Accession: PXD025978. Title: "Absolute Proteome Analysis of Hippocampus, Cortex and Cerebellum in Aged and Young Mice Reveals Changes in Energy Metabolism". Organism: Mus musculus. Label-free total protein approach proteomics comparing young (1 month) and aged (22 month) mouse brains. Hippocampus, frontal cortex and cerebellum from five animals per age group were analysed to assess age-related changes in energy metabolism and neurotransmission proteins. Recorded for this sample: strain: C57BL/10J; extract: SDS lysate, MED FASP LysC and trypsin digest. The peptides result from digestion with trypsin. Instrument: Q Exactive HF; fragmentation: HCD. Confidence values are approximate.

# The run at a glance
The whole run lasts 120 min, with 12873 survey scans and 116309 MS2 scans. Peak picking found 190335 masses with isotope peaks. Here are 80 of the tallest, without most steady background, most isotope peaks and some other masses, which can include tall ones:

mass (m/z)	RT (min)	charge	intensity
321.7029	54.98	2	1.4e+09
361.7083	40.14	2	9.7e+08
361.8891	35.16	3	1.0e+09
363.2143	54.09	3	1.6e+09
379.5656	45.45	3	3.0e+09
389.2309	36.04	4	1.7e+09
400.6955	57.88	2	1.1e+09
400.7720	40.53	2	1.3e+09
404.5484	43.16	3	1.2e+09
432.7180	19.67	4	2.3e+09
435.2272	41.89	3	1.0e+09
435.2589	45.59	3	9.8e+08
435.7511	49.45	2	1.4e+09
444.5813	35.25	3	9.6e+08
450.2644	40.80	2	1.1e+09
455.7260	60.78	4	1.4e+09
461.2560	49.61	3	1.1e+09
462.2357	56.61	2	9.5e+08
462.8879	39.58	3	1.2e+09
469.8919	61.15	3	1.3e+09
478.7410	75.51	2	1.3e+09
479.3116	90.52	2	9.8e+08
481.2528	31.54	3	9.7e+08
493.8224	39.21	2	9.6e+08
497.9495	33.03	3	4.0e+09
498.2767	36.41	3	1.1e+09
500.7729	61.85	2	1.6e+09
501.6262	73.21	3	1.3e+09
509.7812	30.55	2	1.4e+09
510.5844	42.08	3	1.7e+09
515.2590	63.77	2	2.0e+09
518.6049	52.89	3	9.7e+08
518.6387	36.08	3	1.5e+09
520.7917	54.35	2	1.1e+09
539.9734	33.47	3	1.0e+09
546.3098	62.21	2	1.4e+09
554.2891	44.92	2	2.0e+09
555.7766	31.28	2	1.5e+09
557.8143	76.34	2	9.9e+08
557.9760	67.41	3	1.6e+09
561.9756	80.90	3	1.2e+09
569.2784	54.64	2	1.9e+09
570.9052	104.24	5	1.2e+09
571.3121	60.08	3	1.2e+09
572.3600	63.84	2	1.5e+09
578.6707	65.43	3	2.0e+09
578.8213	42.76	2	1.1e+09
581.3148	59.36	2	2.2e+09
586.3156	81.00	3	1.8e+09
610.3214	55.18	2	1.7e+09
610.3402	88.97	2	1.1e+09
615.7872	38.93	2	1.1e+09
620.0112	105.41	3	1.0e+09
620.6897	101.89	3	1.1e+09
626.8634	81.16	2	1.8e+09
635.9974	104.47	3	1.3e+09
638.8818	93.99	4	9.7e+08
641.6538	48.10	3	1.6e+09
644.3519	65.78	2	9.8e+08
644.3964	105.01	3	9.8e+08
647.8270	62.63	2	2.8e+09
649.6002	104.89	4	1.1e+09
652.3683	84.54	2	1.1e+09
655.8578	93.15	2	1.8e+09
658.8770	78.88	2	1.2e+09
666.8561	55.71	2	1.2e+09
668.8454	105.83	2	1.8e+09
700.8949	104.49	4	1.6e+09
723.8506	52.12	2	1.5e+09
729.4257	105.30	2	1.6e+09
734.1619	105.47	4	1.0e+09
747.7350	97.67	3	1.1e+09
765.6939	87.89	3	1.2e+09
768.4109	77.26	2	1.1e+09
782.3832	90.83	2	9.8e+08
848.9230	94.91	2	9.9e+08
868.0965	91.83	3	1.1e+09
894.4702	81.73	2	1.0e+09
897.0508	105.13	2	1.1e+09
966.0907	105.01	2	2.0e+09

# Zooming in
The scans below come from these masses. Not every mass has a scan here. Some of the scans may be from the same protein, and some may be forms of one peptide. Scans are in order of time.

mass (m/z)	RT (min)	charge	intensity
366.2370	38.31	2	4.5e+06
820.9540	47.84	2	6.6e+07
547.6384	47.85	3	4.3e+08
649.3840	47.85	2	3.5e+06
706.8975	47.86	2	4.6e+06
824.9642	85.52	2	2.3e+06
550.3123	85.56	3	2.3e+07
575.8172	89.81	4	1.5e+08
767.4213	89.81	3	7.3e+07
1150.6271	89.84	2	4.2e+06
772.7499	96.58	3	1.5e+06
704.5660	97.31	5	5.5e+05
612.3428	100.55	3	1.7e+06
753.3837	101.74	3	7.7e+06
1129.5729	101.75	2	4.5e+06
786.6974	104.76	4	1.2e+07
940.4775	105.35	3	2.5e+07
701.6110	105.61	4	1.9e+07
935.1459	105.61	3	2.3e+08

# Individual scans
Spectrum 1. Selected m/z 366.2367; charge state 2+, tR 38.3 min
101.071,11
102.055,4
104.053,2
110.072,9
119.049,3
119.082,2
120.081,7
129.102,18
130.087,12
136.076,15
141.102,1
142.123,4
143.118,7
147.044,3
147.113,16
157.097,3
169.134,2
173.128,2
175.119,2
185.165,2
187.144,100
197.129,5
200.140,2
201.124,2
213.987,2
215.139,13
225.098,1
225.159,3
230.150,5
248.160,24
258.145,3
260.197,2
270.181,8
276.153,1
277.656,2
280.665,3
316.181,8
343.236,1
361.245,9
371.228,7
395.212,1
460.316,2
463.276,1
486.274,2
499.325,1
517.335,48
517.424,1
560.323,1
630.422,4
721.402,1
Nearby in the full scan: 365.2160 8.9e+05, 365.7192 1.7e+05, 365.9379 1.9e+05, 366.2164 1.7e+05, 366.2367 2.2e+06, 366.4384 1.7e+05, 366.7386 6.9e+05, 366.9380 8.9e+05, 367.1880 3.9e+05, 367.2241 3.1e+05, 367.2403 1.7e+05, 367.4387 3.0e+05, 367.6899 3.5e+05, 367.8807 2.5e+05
Shortlist: {"TIGVITK": "95%"}
Protein: Dynamin-1 (Dnm1, P39053) (or a close relative)
Peak identities:
ion	m/z
y1 +K	147.113
y2 +T	248.160
y3 +I	361.245
y4 +V	460.316
y5 +G	517.335
y6 +I	630.422
b2 +TI	215.139
b4 +GV	371.228
y1-H2O	129.102
y1-NH3	130.087
y2-H2O	230.150
y3-H2O	343.236
y5-H2O	499.325
b2-H2O	197.129
a2	187.144
internal-GV	157.097
internal-IGV	270.181

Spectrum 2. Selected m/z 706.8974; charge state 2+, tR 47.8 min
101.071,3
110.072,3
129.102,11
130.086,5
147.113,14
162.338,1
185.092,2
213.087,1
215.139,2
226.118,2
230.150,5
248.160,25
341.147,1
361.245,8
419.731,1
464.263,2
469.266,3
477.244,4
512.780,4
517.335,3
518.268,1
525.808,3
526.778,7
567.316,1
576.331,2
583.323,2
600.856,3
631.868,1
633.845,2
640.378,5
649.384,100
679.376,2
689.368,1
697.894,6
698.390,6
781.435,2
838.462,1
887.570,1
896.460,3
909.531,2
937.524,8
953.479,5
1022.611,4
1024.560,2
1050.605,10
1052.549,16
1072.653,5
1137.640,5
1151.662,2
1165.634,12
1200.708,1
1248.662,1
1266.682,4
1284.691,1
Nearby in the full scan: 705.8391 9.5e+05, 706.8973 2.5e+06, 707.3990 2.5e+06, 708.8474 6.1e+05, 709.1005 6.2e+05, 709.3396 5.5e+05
Compared with scan 1, the neutral mass is about 681.32 Da heavier. The peaks in common include scan 1's y1, y2, y3 and y5. Shifted by that mass: that scan's b2 to 896.460 (b8 here), b4 to 1052.549 (b10 here).
Shortlist: {"DPQGQRTIGVITK": "99%"}
Protein: Dynamin-1 (Dnm1, P39053)
Peak identities:
ion	m/z
y1 +K	147.113
y2 +T	248.160
y3 +I	361.245
y5 +GV	517.335
y8 +RTI	887.570
y10 +GQ	1072.653
y11 +Q	1200.708
y11++	600.856
y12++ +P	649.384
b2 +DP	213.087
b3 +Q	341.147
b8	896.460
b9 +G	953.479
b9++	477.244
b10 +V	1052.549
b10++	526.778
b11 +I	1165.634
b11++	583.323
b12 +T	1266.682
b12++	633.845
y1-H2O	129.102
y1-NH3	130.086
y2-H2O	230.150
y12-H2O++	640.378
b10-NH3++	518.268
b12-H2O	1248.662
a2	185.092
a10	1024.560
a11	1137.640
precursor-H2O++	697.894
precursor-NH3++	698.390
internal-TI	215.139
internal-PQ	226.118
immonium Q	101.071

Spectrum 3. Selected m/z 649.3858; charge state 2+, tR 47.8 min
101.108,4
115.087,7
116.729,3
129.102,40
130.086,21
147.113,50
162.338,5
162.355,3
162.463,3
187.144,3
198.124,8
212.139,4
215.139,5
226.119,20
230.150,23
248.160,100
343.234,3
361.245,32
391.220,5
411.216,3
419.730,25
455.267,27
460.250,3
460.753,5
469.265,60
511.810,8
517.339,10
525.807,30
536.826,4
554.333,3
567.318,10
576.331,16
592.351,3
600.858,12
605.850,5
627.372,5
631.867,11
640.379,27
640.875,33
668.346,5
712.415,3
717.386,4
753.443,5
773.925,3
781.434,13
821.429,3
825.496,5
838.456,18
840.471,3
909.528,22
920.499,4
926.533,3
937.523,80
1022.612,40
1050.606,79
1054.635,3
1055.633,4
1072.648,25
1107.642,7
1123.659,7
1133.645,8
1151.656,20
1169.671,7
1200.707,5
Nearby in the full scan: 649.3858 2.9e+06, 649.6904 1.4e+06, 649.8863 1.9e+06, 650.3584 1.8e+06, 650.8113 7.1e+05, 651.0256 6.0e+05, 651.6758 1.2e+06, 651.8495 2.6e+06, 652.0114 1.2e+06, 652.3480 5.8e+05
Compared with scan 2, this peptide measures about 115.02 Da lighter. The two peak together, so the shorter may have broken off the longer in the ion source. Recurring here: that scan's y1, y2, y3, y5, y10, y11 and y11++. Moved by the same mass, divided by the ion's charge: that scan's b3 to 226.119 (b2 here), b8 to 781.434 (b7 here), b9 to 838.456 (b8 here), b9++ to 419.730 (b8++ here), b10 to 937.523 (b9 here).
Shortlist: {"PQGQRTIGVITK": "99%"}
Protein: Dynamin-1 (Dnm1, P39053)
Peak identities:
ion	m/z
y1 +K	147.113
y2 +T	248.160
y3 +I	361.245
y5 +GV	517.339
y10	1072.648
y10++	536.826
y11 +Q	1200.707
y11++	600.858
b2 +PQ	226.119
b6	668.346
b7 +I	781.434
b7++	391.220
b8 +G	838.456
b8++	419.730
b9 +V	937.523
b9++	469.265
b10 +I	1050.606
b10++	525.807
b11 +T	1151.656
b11++	576.331
y1-H2O	129.102
y1-NH3	130.086
y2-H2O	230.150
y3-H2O	343.234
y10-H2O	1054.635
b8-NH3	821.429
b8-NH3++	411.216
b9-NH3	920.499
b9-NH3++	460.753
b11-H2O	1133.645
a2	198.124
a7	753.443
a9	909.528
a10	1022.612
a11	1123.659
precursor-H2O++	640.379
precursor-NH3++	640.875
internal-TI-CO	187.144
internal-TI	215.139
immonium K	101.108

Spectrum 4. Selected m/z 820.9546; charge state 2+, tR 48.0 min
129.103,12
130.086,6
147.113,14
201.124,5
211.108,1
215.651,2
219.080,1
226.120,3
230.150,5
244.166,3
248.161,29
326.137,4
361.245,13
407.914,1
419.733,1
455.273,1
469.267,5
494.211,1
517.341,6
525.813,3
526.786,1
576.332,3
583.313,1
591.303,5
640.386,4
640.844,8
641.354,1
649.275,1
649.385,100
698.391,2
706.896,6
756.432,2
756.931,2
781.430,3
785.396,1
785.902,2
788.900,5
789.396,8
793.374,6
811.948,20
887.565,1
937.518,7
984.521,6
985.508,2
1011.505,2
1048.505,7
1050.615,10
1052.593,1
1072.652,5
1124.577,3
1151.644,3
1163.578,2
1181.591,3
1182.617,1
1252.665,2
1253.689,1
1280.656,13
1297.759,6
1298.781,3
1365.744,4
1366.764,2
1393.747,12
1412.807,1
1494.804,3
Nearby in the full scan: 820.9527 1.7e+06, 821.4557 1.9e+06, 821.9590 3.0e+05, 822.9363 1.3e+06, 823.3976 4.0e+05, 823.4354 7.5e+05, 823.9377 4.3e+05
Against scan 2, the neutral mass is about 228.11 Da heavier. The two peak together, so the shorter may have broken off the longer in the ion source. Shared peaks include that scan's y1, y2, y3, y5, y8, y10 and y12++. Moved by the same mass, divided by the ion's charge: scan 2's b8 to 1124.577 (b10 here), b9 to 1181.591 (b11 here), b9++ to 591.303 (b11++ here), b10 to 1280.656 (b12 here), b10++ to 640.844 (b12++ here).
Shortlist: {"EVDPQGQRTIGVITK": "99%"}
Protein: Dynamin-1 (Dnm1, P39053)
Peak identities:
ion	m/z
y1 +K	147.113
y2 +T	248.161
y3 +I	361.245
y5 +GV	517.341
y8 +RTI	887.565
y10 +GQ	1072.652
y12 +PQ	1297.759
y12++	649.385
y13 +D	1412.807
y13++	706.896
y14++ +V	756.432
b9	1011.505
b10 +I	1124.577
b11 +G	1181.591
b11++	591.303
b12 +V	1280.656
b12++	640.844
b13 +I	1393.747
b14 +T	1494.804
y1-H2O	129.103
y1-NH3	130.086
y2-H2O	230.150
y12-H2O++	640.386
y13-NH3++	698.391
b2-H2O	211.108
b3-H2O	326.137
b11-H2O	1163.578
a2	201.124
a12	1252.665
a13	1365.744
precursor-H2O++	811.948
internal-PQ	226.120
y14++ iso1	756.931

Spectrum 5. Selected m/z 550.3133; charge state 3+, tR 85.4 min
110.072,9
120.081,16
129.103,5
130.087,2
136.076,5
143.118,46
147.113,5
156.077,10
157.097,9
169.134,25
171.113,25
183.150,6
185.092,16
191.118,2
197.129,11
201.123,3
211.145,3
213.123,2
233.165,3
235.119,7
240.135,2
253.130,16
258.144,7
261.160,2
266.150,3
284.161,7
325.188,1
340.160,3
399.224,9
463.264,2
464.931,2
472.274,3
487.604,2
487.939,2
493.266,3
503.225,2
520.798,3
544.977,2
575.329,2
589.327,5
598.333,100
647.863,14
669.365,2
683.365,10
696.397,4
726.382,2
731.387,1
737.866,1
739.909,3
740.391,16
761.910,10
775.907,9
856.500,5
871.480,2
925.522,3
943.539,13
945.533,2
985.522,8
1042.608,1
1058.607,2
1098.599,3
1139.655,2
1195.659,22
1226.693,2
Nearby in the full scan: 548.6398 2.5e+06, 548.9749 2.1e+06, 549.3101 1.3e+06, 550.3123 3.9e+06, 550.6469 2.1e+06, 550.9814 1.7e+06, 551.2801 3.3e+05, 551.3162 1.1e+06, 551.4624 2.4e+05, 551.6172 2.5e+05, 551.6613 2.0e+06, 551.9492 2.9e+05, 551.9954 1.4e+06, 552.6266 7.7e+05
Shortlist: {"GISPVPINLRVYSPH": "99%"}
Protein: Dynamin-1 (Dnm1, P39053) (or a close relative)
Peak identities:
ion	m/z
y1 +H	156.077
y2 +P	253.130
y3 +S	340.160
y4 +Y	503.225
y7 +LRV	871.480
y8 +N	985.522
y8++	493.266
y9 +I	1098.599
y10 +P	1195.659
y10++	598.333
y11++ +V	647.863
y12++ +P	696.397
y13++ +S	739.909
b2 +GI	171.113
b3 +S	258.144
y2-H2O	235.119
y6-H2O	740.391
y10-H2O++	589.327
b3-H2O	240.135
a2	143.118
internal-SP-CO	157.097
internal-PV-CO	169.134
internal-PI-CO	183.150
internal-SP	185.092
internal-PV	197.129
internal-IS	201.123
internal-PI	211.145
internal-SPV-H2O	266.150
internal-SPV	284.161
internal-PIN	325.188
immonium H	110.072
immonium Y	136.076

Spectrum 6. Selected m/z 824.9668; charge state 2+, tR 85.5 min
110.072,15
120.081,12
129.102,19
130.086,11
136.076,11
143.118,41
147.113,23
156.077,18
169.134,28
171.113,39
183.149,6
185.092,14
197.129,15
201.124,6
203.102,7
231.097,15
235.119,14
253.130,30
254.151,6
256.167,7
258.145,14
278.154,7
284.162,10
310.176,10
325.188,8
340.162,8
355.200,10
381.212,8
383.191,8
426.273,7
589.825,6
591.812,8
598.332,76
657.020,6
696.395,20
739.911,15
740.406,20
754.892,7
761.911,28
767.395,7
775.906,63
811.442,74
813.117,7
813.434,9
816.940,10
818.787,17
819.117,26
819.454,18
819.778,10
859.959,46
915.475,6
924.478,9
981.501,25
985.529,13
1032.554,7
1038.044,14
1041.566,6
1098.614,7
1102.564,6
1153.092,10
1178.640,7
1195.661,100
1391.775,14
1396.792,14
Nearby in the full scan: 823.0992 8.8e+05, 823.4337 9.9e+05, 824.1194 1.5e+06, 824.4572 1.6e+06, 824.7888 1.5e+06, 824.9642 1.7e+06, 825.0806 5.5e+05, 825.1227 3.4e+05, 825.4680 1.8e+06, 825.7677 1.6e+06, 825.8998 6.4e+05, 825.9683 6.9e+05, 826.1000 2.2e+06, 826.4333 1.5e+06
The same neutral mass as scan 5, in a different charge state and at about the same time. Shared peaks include that scan's y2, y3, y8, y9, y10, y10++, y12++ and y13++.
Shortlist: {"GISPVPINLRVYSPH": "99%"}
Protein: Dynamin-1 (Dnm1, P39053) (or a close relative)
Peak identities:
ion	m/z
y1 +H	156.077
y2 +P	253.130
y3 +S	340.162
y8	985.529
y9 +I	1098.614
y10 +P	1195.661
y10++	598.332
y12 +PV	1391.775
y12++	696.395
y13++ +S	739.911
b2 +GI	171.113
b3 +S	258.145
b4 +P	355.200
b13	1396.792
y2-H2O	235.119
y10-NH3	1178.640
y10-NH3++	589.825
a2	143.118
internal-PV-CO	169.134
internal-SP	185.092
internal-PV	197.129
internal-IS	201.124
internal-SPV	284.162
internal-PIN	325.188
internal-SPVP	381.212
immonium H	110.072
immonium Y	136.076
y13++ iso1	740.406

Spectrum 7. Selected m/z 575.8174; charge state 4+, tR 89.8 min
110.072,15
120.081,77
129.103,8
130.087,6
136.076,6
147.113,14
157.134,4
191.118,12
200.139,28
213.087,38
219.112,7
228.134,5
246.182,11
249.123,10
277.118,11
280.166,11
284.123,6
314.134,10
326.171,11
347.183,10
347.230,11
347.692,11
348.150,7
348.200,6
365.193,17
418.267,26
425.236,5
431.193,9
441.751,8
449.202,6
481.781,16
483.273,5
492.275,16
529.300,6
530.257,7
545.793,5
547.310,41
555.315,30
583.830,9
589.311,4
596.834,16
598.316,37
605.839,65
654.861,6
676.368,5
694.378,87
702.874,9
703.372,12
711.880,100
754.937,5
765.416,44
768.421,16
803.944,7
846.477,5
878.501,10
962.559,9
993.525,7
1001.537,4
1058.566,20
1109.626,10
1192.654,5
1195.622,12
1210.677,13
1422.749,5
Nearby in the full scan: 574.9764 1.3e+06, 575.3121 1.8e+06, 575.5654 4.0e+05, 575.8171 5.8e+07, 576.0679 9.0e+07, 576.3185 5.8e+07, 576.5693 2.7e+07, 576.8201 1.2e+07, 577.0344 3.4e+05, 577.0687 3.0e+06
Shortlist: {"NIHGIRTGLFTPDLAFEATVK": "99%"}
Protein: a variant or close relative of Dynamin-1 (Dnm1, P39053)
Peak identities:
ion	m/z
y1 +K	147.113
y2 +V	246.182
y3 +T	347.230
y4 +A	418.267
y5 +E	547.310
y6 +F	694.378
y6++	347.692
y7 +A	765.416
y8 +L	878.501
y9 +D	993.525
y10++ +P	545.793
b2 +NI	228.134
b3 +H	365.193
b8++	425.236
b9 +L	962.559
b9++	481.781
b10 +F	1109.626
b10++	555.315
b11 +T	1210.677
b11++	605.839
b13 +PD	1422.749
b13++	711.880
b14++ +L	768.421
b15++ +A	803.944
y1-H2O	129.103
y1-NH3	130.087
y5-H2O	529.300
y6-H2O	676.368
b3-H2O	347.183
b11-H2O	1192.654
b11-H2O++	596.834
b13-H2O++	702.874
b13-NH3++	703.372
a2	200.139
internal-AF-CO	191.118
internal-PD	213.087
internal-AF	219.112
internal-FT	249.123
internal-FE	277.118
internal-TPD	314.134
internal-PDL	326.171
internal-FEAT	449.202
immonium H	110.072
immonium F	120.081

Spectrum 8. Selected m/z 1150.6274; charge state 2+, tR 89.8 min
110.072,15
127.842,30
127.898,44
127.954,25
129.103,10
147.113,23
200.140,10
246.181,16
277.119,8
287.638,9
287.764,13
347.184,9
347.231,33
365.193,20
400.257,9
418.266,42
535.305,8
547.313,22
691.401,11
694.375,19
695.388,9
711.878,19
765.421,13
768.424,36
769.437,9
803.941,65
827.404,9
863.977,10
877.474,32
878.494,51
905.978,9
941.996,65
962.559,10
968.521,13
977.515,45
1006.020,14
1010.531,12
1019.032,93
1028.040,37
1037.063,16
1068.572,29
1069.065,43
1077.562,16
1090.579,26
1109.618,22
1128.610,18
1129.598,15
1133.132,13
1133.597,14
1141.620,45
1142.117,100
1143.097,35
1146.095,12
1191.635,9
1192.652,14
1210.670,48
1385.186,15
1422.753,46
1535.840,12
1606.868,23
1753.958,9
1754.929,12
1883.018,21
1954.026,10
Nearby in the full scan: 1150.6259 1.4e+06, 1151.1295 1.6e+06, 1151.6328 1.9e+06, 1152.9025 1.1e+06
The same neutral mass as scan 7, at another charge and at about the same time. Recurring here: that scan's y1, y2, y3, y4, y5, y6, y7 and y8.
Shortlist: {"NIHGIRTGLFTPDLAFEATVK": "99%"}
Protein: a variant or close relative of Dynamin-1 (Dnm1, P39053)
Peak identities:
ion	m/z
y1 +K	147.113
y2 +V	246.181
y3 +T	347.231
y4 +A	418.266
y5 +E	547.313
y6 +F	694.375
y7 +A	765.421
y8 +L	878.494
y10 +PD	1090.579
y11 +T	1191.635
y18++	968.521
y19++ +H	1037.063
b3 +NIH	365.193
b5 +GI	535.305
b6 +R	691.401
b9 +TGL	962.559
b10 +F	1109.618
b11 +T	1210.670
b13 +PD	1422.753
b13++	711.878
b14 +L	1535.840
b14++	768.424
b15 +A	1606.868
b15++	803.941
b16 +F	1753.958
b16++	877.474
b17++ +E	941.996
b18 +A	1954.026
b18++	977.515
b19++ +T	1028.040
b20++ +V	1077.562
y1-H2O	129.103
y4-H2O	400.257
b3-H2O	347.184
b11-H2O	1192.652
b19-H2O++	1019.032
b20-H2O++	1068.572
b20-NH3++	1069.065
a2	200.140
precursor-H2O++	1141.620
precursor-NH3++	1142.117
internal-FE	277.119
immonium H	110.072

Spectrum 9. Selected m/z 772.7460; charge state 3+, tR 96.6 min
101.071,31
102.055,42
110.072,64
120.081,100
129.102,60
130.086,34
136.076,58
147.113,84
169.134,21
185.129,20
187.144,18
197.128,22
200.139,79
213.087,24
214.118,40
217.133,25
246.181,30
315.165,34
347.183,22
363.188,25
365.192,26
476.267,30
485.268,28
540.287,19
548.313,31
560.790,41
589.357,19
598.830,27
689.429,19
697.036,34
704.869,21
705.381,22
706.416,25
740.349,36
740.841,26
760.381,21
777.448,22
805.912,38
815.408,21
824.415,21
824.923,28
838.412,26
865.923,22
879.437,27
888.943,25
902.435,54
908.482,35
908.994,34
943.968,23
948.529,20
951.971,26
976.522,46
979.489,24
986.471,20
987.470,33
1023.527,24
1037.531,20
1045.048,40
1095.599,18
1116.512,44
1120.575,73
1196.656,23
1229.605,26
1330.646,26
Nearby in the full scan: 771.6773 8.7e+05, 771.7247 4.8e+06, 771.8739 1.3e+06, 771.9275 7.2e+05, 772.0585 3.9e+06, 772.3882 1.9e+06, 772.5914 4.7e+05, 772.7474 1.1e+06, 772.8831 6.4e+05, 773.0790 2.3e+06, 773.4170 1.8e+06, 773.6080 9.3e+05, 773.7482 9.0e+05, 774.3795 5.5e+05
Shortlist: {"NIHGVRTGLFTPDMAFEAIVK": "99%"}
Protein: a variant or close relative of Dynamin-1 (Dnm1, P39053)
Peak identities:
ion	m/z
y1 +K	147.113
y2 +V	246.181
y6	706.416
y7 +A	777.448
y8 +M	908.482
y9 +D	1023.527
y10 +P	1120.575
y10++	560.790
y18++	976.522
y19++ +H	1045.048
y19+++	697.036
b3 +NIH	365.192
b9	948.529
b10 +F	1095.599
b10++	548.313
b11 +T	1196.656
b11++	598.830
b13++ +PD	704.869
b15++ +MA	805.912
b16++ +F	879.437
b17++ +E	943.968
b18++ +A	979.489
y1-H2O	129.102
y1-NH3	130.086
b3-H2O	347.183
a2	200.139
internal-AI	185.129
internal-PD	213.087
immonium E	102.055
immonium H	110.072
immonium F	120.081

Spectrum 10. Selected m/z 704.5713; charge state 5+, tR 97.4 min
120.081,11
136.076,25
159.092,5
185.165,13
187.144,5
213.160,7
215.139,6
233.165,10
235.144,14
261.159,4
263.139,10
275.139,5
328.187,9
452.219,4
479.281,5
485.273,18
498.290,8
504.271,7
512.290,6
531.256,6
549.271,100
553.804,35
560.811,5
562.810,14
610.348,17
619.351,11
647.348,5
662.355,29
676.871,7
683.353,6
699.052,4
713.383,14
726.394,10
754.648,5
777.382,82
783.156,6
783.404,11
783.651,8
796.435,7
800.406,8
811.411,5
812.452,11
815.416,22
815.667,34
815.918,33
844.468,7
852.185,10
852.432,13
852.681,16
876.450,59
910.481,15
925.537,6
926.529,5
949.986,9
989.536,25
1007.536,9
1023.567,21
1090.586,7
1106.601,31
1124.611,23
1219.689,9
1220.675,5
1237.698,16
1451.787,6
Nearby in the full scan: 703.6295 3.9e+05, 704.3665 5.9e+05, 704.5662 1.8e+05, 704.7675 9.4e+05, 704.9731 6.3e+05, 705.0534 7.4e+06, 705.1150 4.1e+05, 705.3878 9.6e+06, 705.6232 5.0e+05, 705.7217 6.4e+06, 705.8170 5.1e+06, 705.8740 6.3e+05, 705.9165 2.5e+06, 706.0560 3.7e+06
Shortlist: {"VYSPHVLNLTLVDLPGMTKVPVGDQPPDIEFQ": "90%"}
Protein: Dynamin-1 (Dnm1, P39053)
Peak identities:
ion	m/z
b2 +VY	263.139
b6	683.353
b7 +L	796.435
b8 +N	910.481
b9 +L	1023.567
b9++	512.290
b10 +T	1124.611
b10++	562.810
b11 +L	1237.698
b11++	619.351
b13 +VD	1451.787
b13++	726.394
b10-H2O	1106.601
b10-H2O++	553.804
b11-H2O	1219.689
b11-NH3	1220.675
b11-H2O++	610.348
a2	235.144
internal-LVD	328.187
immonium F	120.081
immonium Y	136.076

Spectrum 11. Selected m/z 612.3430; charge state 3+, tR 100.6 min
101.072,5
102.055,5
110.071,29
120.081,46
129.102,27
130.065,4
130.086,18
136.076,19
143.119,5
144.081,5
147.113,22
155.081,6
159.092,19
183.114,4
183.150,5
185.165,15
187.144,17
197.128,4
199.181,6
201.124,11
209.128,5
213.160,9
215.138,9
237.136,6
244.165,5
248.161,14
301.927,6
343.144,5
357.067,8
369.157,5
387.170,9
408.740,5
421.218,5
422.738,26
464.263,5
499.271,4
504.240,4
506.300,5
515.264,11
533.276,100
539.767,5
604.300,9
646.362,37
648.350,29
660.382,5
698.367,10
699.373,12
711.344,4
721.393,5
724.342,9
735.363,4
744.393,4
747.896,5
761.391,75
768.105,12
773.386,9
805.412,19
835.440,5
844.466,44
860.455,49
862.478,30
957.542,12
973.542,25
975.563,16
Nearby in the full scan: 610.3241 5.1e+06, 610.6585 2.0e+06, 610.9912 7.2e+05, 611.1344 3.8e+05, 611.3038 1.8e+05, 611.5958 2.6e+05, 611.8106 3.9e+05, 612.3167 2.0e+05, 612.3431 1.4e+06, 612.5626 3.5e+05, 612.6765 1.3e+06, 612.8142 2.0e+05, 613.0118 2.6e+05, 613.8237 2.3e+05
Shortlist: {"SPHVLNLTLVDLPGMTK": "99%"}
Protein: Dynamin-1 (Dnm1, P39053)
Peak identities:
ion	m/z
y1 +K	147.113
y2 +T	248.161
y5 +PGM	533.276
y6 +L	646.362
y7 +D	761.391
y8 +V	860.455
y9 +L	973.542
b4	421.218
b6 +LN	648.350
b8 +LT	862.478
b9 +L	975.563
y1-H2O	129.102
y1-NH3	130.086
y5-H2O	515.264
b8-H2O	844.466
b8-H2O++	422.738
internal-PG	155.081
internal-VL-CO	185.165
internal-LT-CO	187.144
internal-LT-H2O	197.128
internal-VL	213.160
internal-LT	215.138
internal-HV	237.136
internal-PGMT	387.170
internal-HVLN	464.263
immonium H	110.071

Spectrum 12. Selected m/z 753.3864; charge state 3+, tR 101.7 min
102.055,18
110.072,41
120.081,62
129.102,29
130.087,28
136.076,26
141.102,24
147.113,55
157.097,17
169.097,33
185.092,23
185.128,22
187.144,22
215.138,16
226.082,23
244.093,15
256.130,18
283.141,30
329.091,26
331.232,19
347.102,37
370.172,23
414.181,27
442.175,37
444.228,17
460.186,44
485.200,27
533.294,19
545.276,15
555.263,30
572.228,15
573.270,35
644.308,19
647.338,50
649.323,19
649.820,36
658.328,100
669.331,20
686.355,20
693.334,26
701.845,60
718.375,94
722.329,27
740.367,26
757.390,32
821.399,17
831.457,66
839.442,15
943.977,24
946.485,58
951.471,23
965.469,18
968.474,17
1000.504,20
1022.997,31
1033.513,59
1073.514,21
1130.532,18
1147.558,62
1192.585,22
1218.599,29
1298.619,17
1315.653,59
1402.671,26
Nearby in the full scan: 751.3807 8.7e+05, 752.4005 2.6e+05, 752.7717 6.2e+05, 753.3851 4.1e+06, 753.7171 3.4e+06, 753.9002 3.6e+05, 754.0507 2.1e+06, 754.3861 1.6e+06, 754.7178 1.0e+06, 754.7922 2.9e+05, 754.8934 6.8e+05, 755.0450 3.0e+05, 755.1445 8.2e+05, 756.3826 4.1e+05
Shortlist: {"ENCLILAVSPANSDLANSDALK": "99%"}
Protein: Dynamin-1 (Dnm1, P39053)
Peak identities:
ion	m/z
y1 +K	147.113
y3 +AL	331.232
y5 +SD	533.294
y6 +N	647.338
y7 +A	718.375
y8 +L	831.457
y9 +D	946.485
y10 +S	1033.513
y11 +N	1147.558
y12 +A	1218.599
y13 +P	1315.653
y13++	658.328
y14 +S	1402.671
y14++	701.845
b2 +EN	244.093
b3 +C	347.102
b4 +L	460.186
b5 +I	573.270
b6 +L	686.355
b7 +A	757.390
y1-H2O	129.102
y1-NH3	130.087
y11-NH3	1130.532
y13-NH3	1298.619
y13-H2O++	649.323
y13-NH3++	649.820
y14-NH3++	693.334
b2-H2O	226.082
b3-H2O	329.091
b4-H2O	442.175
b5-H2O	555.263
b6-NH3	669.331
b7-NH3	740.367
b8-NH3	839.442
a1	102.055
a5	545.276
internal-PA-CO	141.102
internal-SP-CO	157.097
internal-PA	169.097
internal-SP	185.092
internal-LA	185.128
internal-SPA	256.130
internal-PAN	283.141
internal-SPAN	370.172
internal-NCLI	444.228
internal-PANSD	485.200

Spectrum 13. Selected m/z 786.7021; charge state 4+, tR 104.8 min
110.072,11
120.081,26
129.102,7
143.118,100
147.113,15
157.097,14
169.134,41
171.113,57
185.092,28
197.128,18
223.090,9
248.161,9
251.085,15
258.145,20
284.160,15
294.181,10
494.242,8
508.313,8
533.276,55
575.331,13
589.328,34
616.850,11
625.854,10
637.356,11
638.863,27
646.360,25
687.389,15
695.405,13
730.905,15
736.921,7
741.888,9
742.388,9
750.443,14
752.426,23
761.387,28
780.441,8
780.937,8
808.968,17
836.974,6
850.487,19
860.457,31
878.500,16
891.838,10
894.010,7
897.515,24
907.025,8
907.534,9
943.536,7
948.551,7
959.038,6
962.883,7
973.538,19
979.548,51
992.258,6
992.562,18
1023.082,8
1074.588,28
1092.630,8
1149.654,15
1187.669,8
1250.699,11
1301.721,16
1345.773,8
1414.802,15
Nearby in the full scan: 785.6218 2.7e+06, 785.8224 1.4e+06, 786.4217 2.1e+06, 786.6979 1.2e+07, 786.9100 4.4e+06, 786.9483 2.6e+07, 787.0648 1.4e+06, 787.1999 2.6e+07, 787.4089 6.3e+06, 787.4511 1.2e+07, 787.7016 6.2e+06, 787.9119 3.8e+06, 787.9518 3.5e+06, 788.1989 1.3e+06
Against scan 11, the neutral mass is about 1308.77 Da heavier. The peaks in common include that scan's y1, y2, y5, y6, y7, y8 and y9.
Shortlist: {"GISPVPINLRVYSPHVLNLTLVDLPGMTK": "99%"}
Protein: Dynamin-1 (Dnm1, P39053)
Peak identities:
ion	m/z
y1 +K	147.113
y2 +T	248.161
y5 +PGM	533.276
y6 +L	646.360
y7 +D	761.387
y8 +V	860.457
y9 +L	973.538
y10 +T	1074.588
y11 +L	1187.669
y12 +N	1301.721
y13 +L	1414.802
y24+++	897.515
y26+++ +PV	962.883
b2 +GI	171.113
b3 +S	258.145
y1-H2O	129.102
a2	143.118
internal-SP-CO	157.097
internal-PV-CO	169.134
internal-SP	185.092
internal-PV	197.128
internal-SPV	284.160
internal-PVP	294.181
immonium H	110.072

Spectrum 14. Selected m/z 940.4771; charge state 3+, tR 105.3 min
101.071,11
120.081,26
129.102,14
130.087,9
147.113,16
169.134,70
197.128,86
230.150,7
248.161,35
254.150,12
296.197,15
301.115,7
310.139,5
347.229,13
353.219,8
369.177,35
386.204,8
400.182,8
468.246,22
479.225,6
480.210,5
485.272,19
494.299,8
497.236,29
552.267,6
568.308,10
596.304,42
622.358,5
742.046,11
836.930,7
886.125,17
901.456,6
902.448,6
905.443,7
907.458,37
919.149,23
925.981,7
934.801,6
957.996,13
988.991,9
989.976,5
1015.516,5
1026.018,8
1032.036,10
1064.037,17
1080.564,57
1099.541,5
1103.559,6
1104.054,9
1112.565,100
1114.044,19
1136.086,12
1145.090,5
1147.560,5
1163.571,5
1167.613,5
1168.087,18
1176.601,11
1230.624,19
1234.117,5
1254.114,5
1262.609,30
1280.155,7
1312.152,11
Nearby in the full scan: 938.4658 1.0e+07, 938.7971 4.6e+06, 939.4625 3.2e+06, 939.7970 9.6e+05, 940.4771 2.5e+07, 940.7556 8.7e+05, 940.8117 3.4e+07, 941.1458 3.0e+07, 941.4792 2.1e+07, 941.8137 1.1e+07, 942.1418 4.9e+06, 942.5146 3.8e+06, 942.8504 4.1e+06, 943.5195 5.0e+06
Shortlist: {"VPVGDQPPDIEFQIRDMLM(ox)QFVTK": "85%", "VPVGDQPPDIEFQIRDM(ox)LMQFVTK": "10%"}
Protein: Dynamin-1 (Dnm1, P39053)
Peak identities (top candidate):
ion	m/z
y1 +K	147.113
y2 +T	248.161
y3 +V	347.229
y4 +F	494.299
y5 +Q	622.358
y13++	836.930
y14++ +E	901.456
y15++ +I	957.996
y16++ +D	1015.516
y17++ +P	1064.037
y18++ +P	1112.565
y19++ +Q	1176.601
y20++ +D	1234.117
y21++ +G	1262.609
y22++ +V	1312.152
y23+++ +P	907.458
b2 +VP	197.128
b3 +V	296.197
b4 +G	353.219
b5 +D	468.246
b6 +Q	596.304
b9 +PPD	905.443
b11 +IE	1147.560
b18++	1026.018
b19++ +M(ox)	1099.541
b20++ +Q	1163.571
y1-H2O	129.102
y1-NH3	130.087
y2-H2O	230.150
y17-CH4SO++	1032.036
y18-CH4SO++	1080.564
y18-H2O++	1103.559
y18-NH3++	1104.054
y19-NH3++	1168.087
y21-CH4SO++	1230.624
y21-NH3++	1254.114
y22-CH4SO++	1280.155
a2	169.134
a6	568.308
precursor-CH4SO+++	919.149
precursor-NH3+++	934.801
internal-PVG	254.150
internal-GDQ	301.115
internal-PPD	310.139
internal-PVGD	369.177
internal-VGDQ	400.182
internal-PVGDQ	497.236
internal-PPDIE	552.267
immonium Q	101.071
immonium F	120.081

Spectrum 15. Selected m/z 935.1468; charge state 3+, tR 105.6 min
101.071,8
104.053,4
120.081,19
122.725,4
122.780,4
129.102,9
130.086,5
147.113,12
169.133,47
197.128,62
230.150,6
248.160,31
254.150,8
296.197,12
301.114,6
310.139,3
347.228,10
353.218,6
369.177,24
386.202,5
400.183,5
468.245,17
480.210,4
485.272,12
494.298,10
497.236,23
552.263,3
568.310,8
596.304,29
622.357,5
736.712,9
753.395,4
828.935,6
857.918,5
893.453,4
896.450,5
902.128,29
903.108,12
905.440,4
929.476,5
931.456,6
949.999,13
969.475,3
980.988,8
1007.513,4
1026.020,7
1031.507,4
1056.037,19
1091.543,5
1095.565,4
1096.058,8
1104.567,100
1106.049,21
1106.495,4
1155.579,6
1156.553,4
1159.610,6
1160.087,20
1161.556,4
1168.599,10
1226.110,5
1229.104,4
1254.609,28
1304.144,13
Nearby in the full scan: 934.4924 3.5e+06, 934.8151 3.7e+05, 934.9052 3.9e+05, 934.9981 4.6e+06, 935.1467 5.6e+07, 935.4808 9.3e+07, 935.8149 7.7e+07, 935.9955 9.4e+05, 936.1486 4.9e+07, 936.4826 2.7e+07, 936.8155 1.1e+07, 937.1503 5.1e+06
Compared with scan 14, this peptide measures about 15.99 Da lighter. Recurring here: that scan's b6, b9, b18++, y1, y2, y3, y4 and y5. Moved by the same mass, divided by the ion's charge: scan 14's b19++ to 1091.543, b20++ to 1155.579, y13++ to 828.935, y14++ to 893.453, y15++ to 949.999.
Shortlist: {"VPVGDQPPDIEFQIRDMLMQFVTK": "95%"}
Protein: Dynamin-1 (Dnm1, P39053)
Peak identities:
ion	m/z
y1 +K	147.113
y2 +T	248.160
y3 +V	347.228
y4 +F	494.298
y5 +Q	622.357
y6 +M	753.395
y13++	828.935
y14++ +E	893.453
y15++ +I	949.999
y16++ +D	1007.513
y17++ +P	1056.037
y18++ +P	1104.567
y19++ +Q	1168.599
y20++ +D	1226.110
y21++ +G	1254.609
y22++ +V	1304.144
b2 +VP	197.128
b3 +V	296.197
b4 +G	353.218
b5 +D	468.245
b6 +Q	596.304
b9 +PPD	905.440
b17++	969.475
b18++ +L	1026.020
b19++ +M	1091.543
b20++ +Q	1155.579
b21++ +F	1229.104
y1-H2O	129.102
y1-NH3	130.086
y2-H2O	230.150
y18-H2O++	1095.565
y18-NH3++	1096.058
y19-NH3++	1160.087
a2	169.133
a6	568.310
precursor-NH3+++	929.476
internal-PVG	254.150
internal-GDQ	301.114
internal-PPD	310.139
internal-PVGD	369.177
internal-VGDQ	400.183
internal-PVGDQ	497.236
internal-PPDIE	552.263
immonium Q	101.071
immonium M	104.053
immonium F	120.081

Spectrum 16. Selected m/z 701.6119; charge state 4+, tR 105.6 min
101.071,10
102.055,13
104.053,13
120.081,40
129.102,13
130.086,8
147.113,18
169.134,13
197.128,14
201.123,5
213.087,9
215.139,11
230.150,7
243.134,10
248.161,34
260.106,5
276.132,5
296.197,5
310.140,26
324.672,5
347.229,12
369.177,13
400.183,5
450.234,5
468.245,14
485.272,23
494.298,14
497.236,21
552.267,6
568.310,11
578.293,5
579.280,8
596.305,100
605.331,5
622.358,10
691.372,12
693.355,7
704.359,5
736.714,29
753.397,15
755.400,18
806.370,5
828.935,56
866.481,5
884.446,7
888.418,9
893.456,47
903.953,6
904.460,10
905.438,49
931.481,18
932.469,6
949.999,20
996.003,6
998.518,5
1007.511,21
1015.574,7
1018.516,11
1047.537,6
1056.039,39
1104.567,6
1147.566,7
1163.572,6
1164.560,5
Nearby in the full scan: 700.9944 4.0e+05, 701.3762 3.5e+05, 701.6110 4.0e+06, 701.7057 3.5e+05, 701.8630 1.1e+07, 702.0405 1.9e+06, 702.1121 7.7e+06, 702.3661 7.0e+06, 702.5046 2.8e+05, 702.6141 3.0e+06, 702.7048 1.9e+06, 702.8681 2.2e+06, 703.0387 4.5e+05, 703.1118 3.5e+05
Same neutral mass as scan 15, at another charge and at about the same time. Recurring here: that scan's y5, y6, y13++, y14++, y15++, y16++, y17++ and y18++.
Shortlist: {"VPVGDQPPDIEFQIRDMLMQFVTK": "85%", "PVVGDQPPDIEFQIRDMLMQFVTK": "10%"}
Protein: Dynamin-1 (Dnm1, P39053)
Peak identities (top candidate):
ion	m/z
y1 +K	147.113
y2 +T	248.161
y3 +V	347.229
y4 +F	494.298
y5 +Q	622.358
y6 +M	753.397
y7 +L	866.481
y11++	691.372
y12++ +Q	755.400
y13++ +F	828.935
y14++ +E	893.456
y15++ +I	949.999
y16++ +D	1007.511
y17++ +P	1056.039
y17+++	704.359
y18++ +P	1104.567
y18+++	736.714
b2 +VP	197.128
b3 +V	296.197
b5 +GD	468.245
b6 +Q	596.305
b7 +P	693.355
b9 +PD	905.438
b10 +I	1018.516
b11 +E	1147.566
b16++	903.953
y1-H2O	129.102
y1-NH3	130.086
y2-H2O	230.150
y5-NH3	605.331
y14-H2O++	884.446
b5-H2O	450.234
b6-H2O	578.293
b6-NH3	579.280
b9-NH3	888.418
a2	169.134
a6	568.310
internal-VT	201.123
internal-PD	213.087
internal-IE-CO	215.139
internal-IE	243.134
internal-MQ	260.106
internal-PPD	310.140
internal-PVGD	369.177
internal-VGDQ	400.183
internal-PVGDQ	497.236
internal-PPDIE	552.267
immonium Q	101.071
immonium E	102.055
immonium M	104.053
immonium F	120.081
b16++ iso1	904.460

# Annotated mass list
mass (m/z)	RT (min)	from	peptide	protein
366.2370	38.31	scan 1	TIGVITK	Dnm1 (or a close relative)
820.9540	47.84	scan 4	EVDPQGQRTIGVITK	Dnm1
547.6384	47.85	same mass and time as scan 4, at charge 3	EVDPQGQRTIGVITK	Dnm1
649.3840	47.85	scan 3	PQGQRTIGVITK	Dnm1
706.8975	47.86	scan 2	DPQGQRTIGVITK	Dnm1
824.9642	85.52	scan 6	GISPVPINLRVYSPH	Dnm1 (or a close relative)
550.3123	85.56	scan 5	GISPVPINLRVYSPH	Dnm1 (or a close relative)
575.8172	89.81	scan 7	NIHGIRTGLFTPDLAFEATVK	a variant or close relative of Dnm1
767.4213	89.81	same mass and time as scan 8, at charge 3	NIHGIRTGLFTPDLAFEATVK	a variant or close relative of Dnm1
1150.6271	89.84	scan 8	NIHGIRTGLFTPDLAFEATVK	a variant or close relative of Dnm1
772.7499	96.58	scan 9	NIHGVRTGLFTPDMAFEAIVK	a variant or close relative of Dnm1
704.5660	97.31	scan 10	VYSPHVLNLTLVDLPGMTKVPVGDQPPDIEFQ	Dnm1
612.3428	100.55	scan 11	SPHVLNLTLVDLPGMTK	Dnm1
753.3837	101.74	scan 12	ENCLILAVSPANSDLANSDALK	Dnm1
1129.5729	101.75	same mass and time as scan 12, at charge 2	ENCLILAVSPANSDLANSDALK	Dnm1
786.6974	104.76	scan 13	GISPVPINLRVYSPHVLNLTLVDLPGMTK	Dnm1
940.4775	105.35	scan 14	VPVGDQPPDIEFQIRDMLM(ox)QFVTK (site uncertain)	Dnm1
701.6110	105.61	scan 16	VPVGDQPPDIEFQIRDMLMQFVTK	Dnm1
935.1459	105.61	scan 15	VPVGDQPPDIEFQIRDMLMQFVTK	Dnm1

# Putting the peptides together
- Scans 1, 2, 3, 4, 5, 6, 7, 8, 9, 10, 11, 12, 13, 14, 15 and 16: 12 peptides of Dynamin-1 (Dnm1, P39053) or of its close relatives.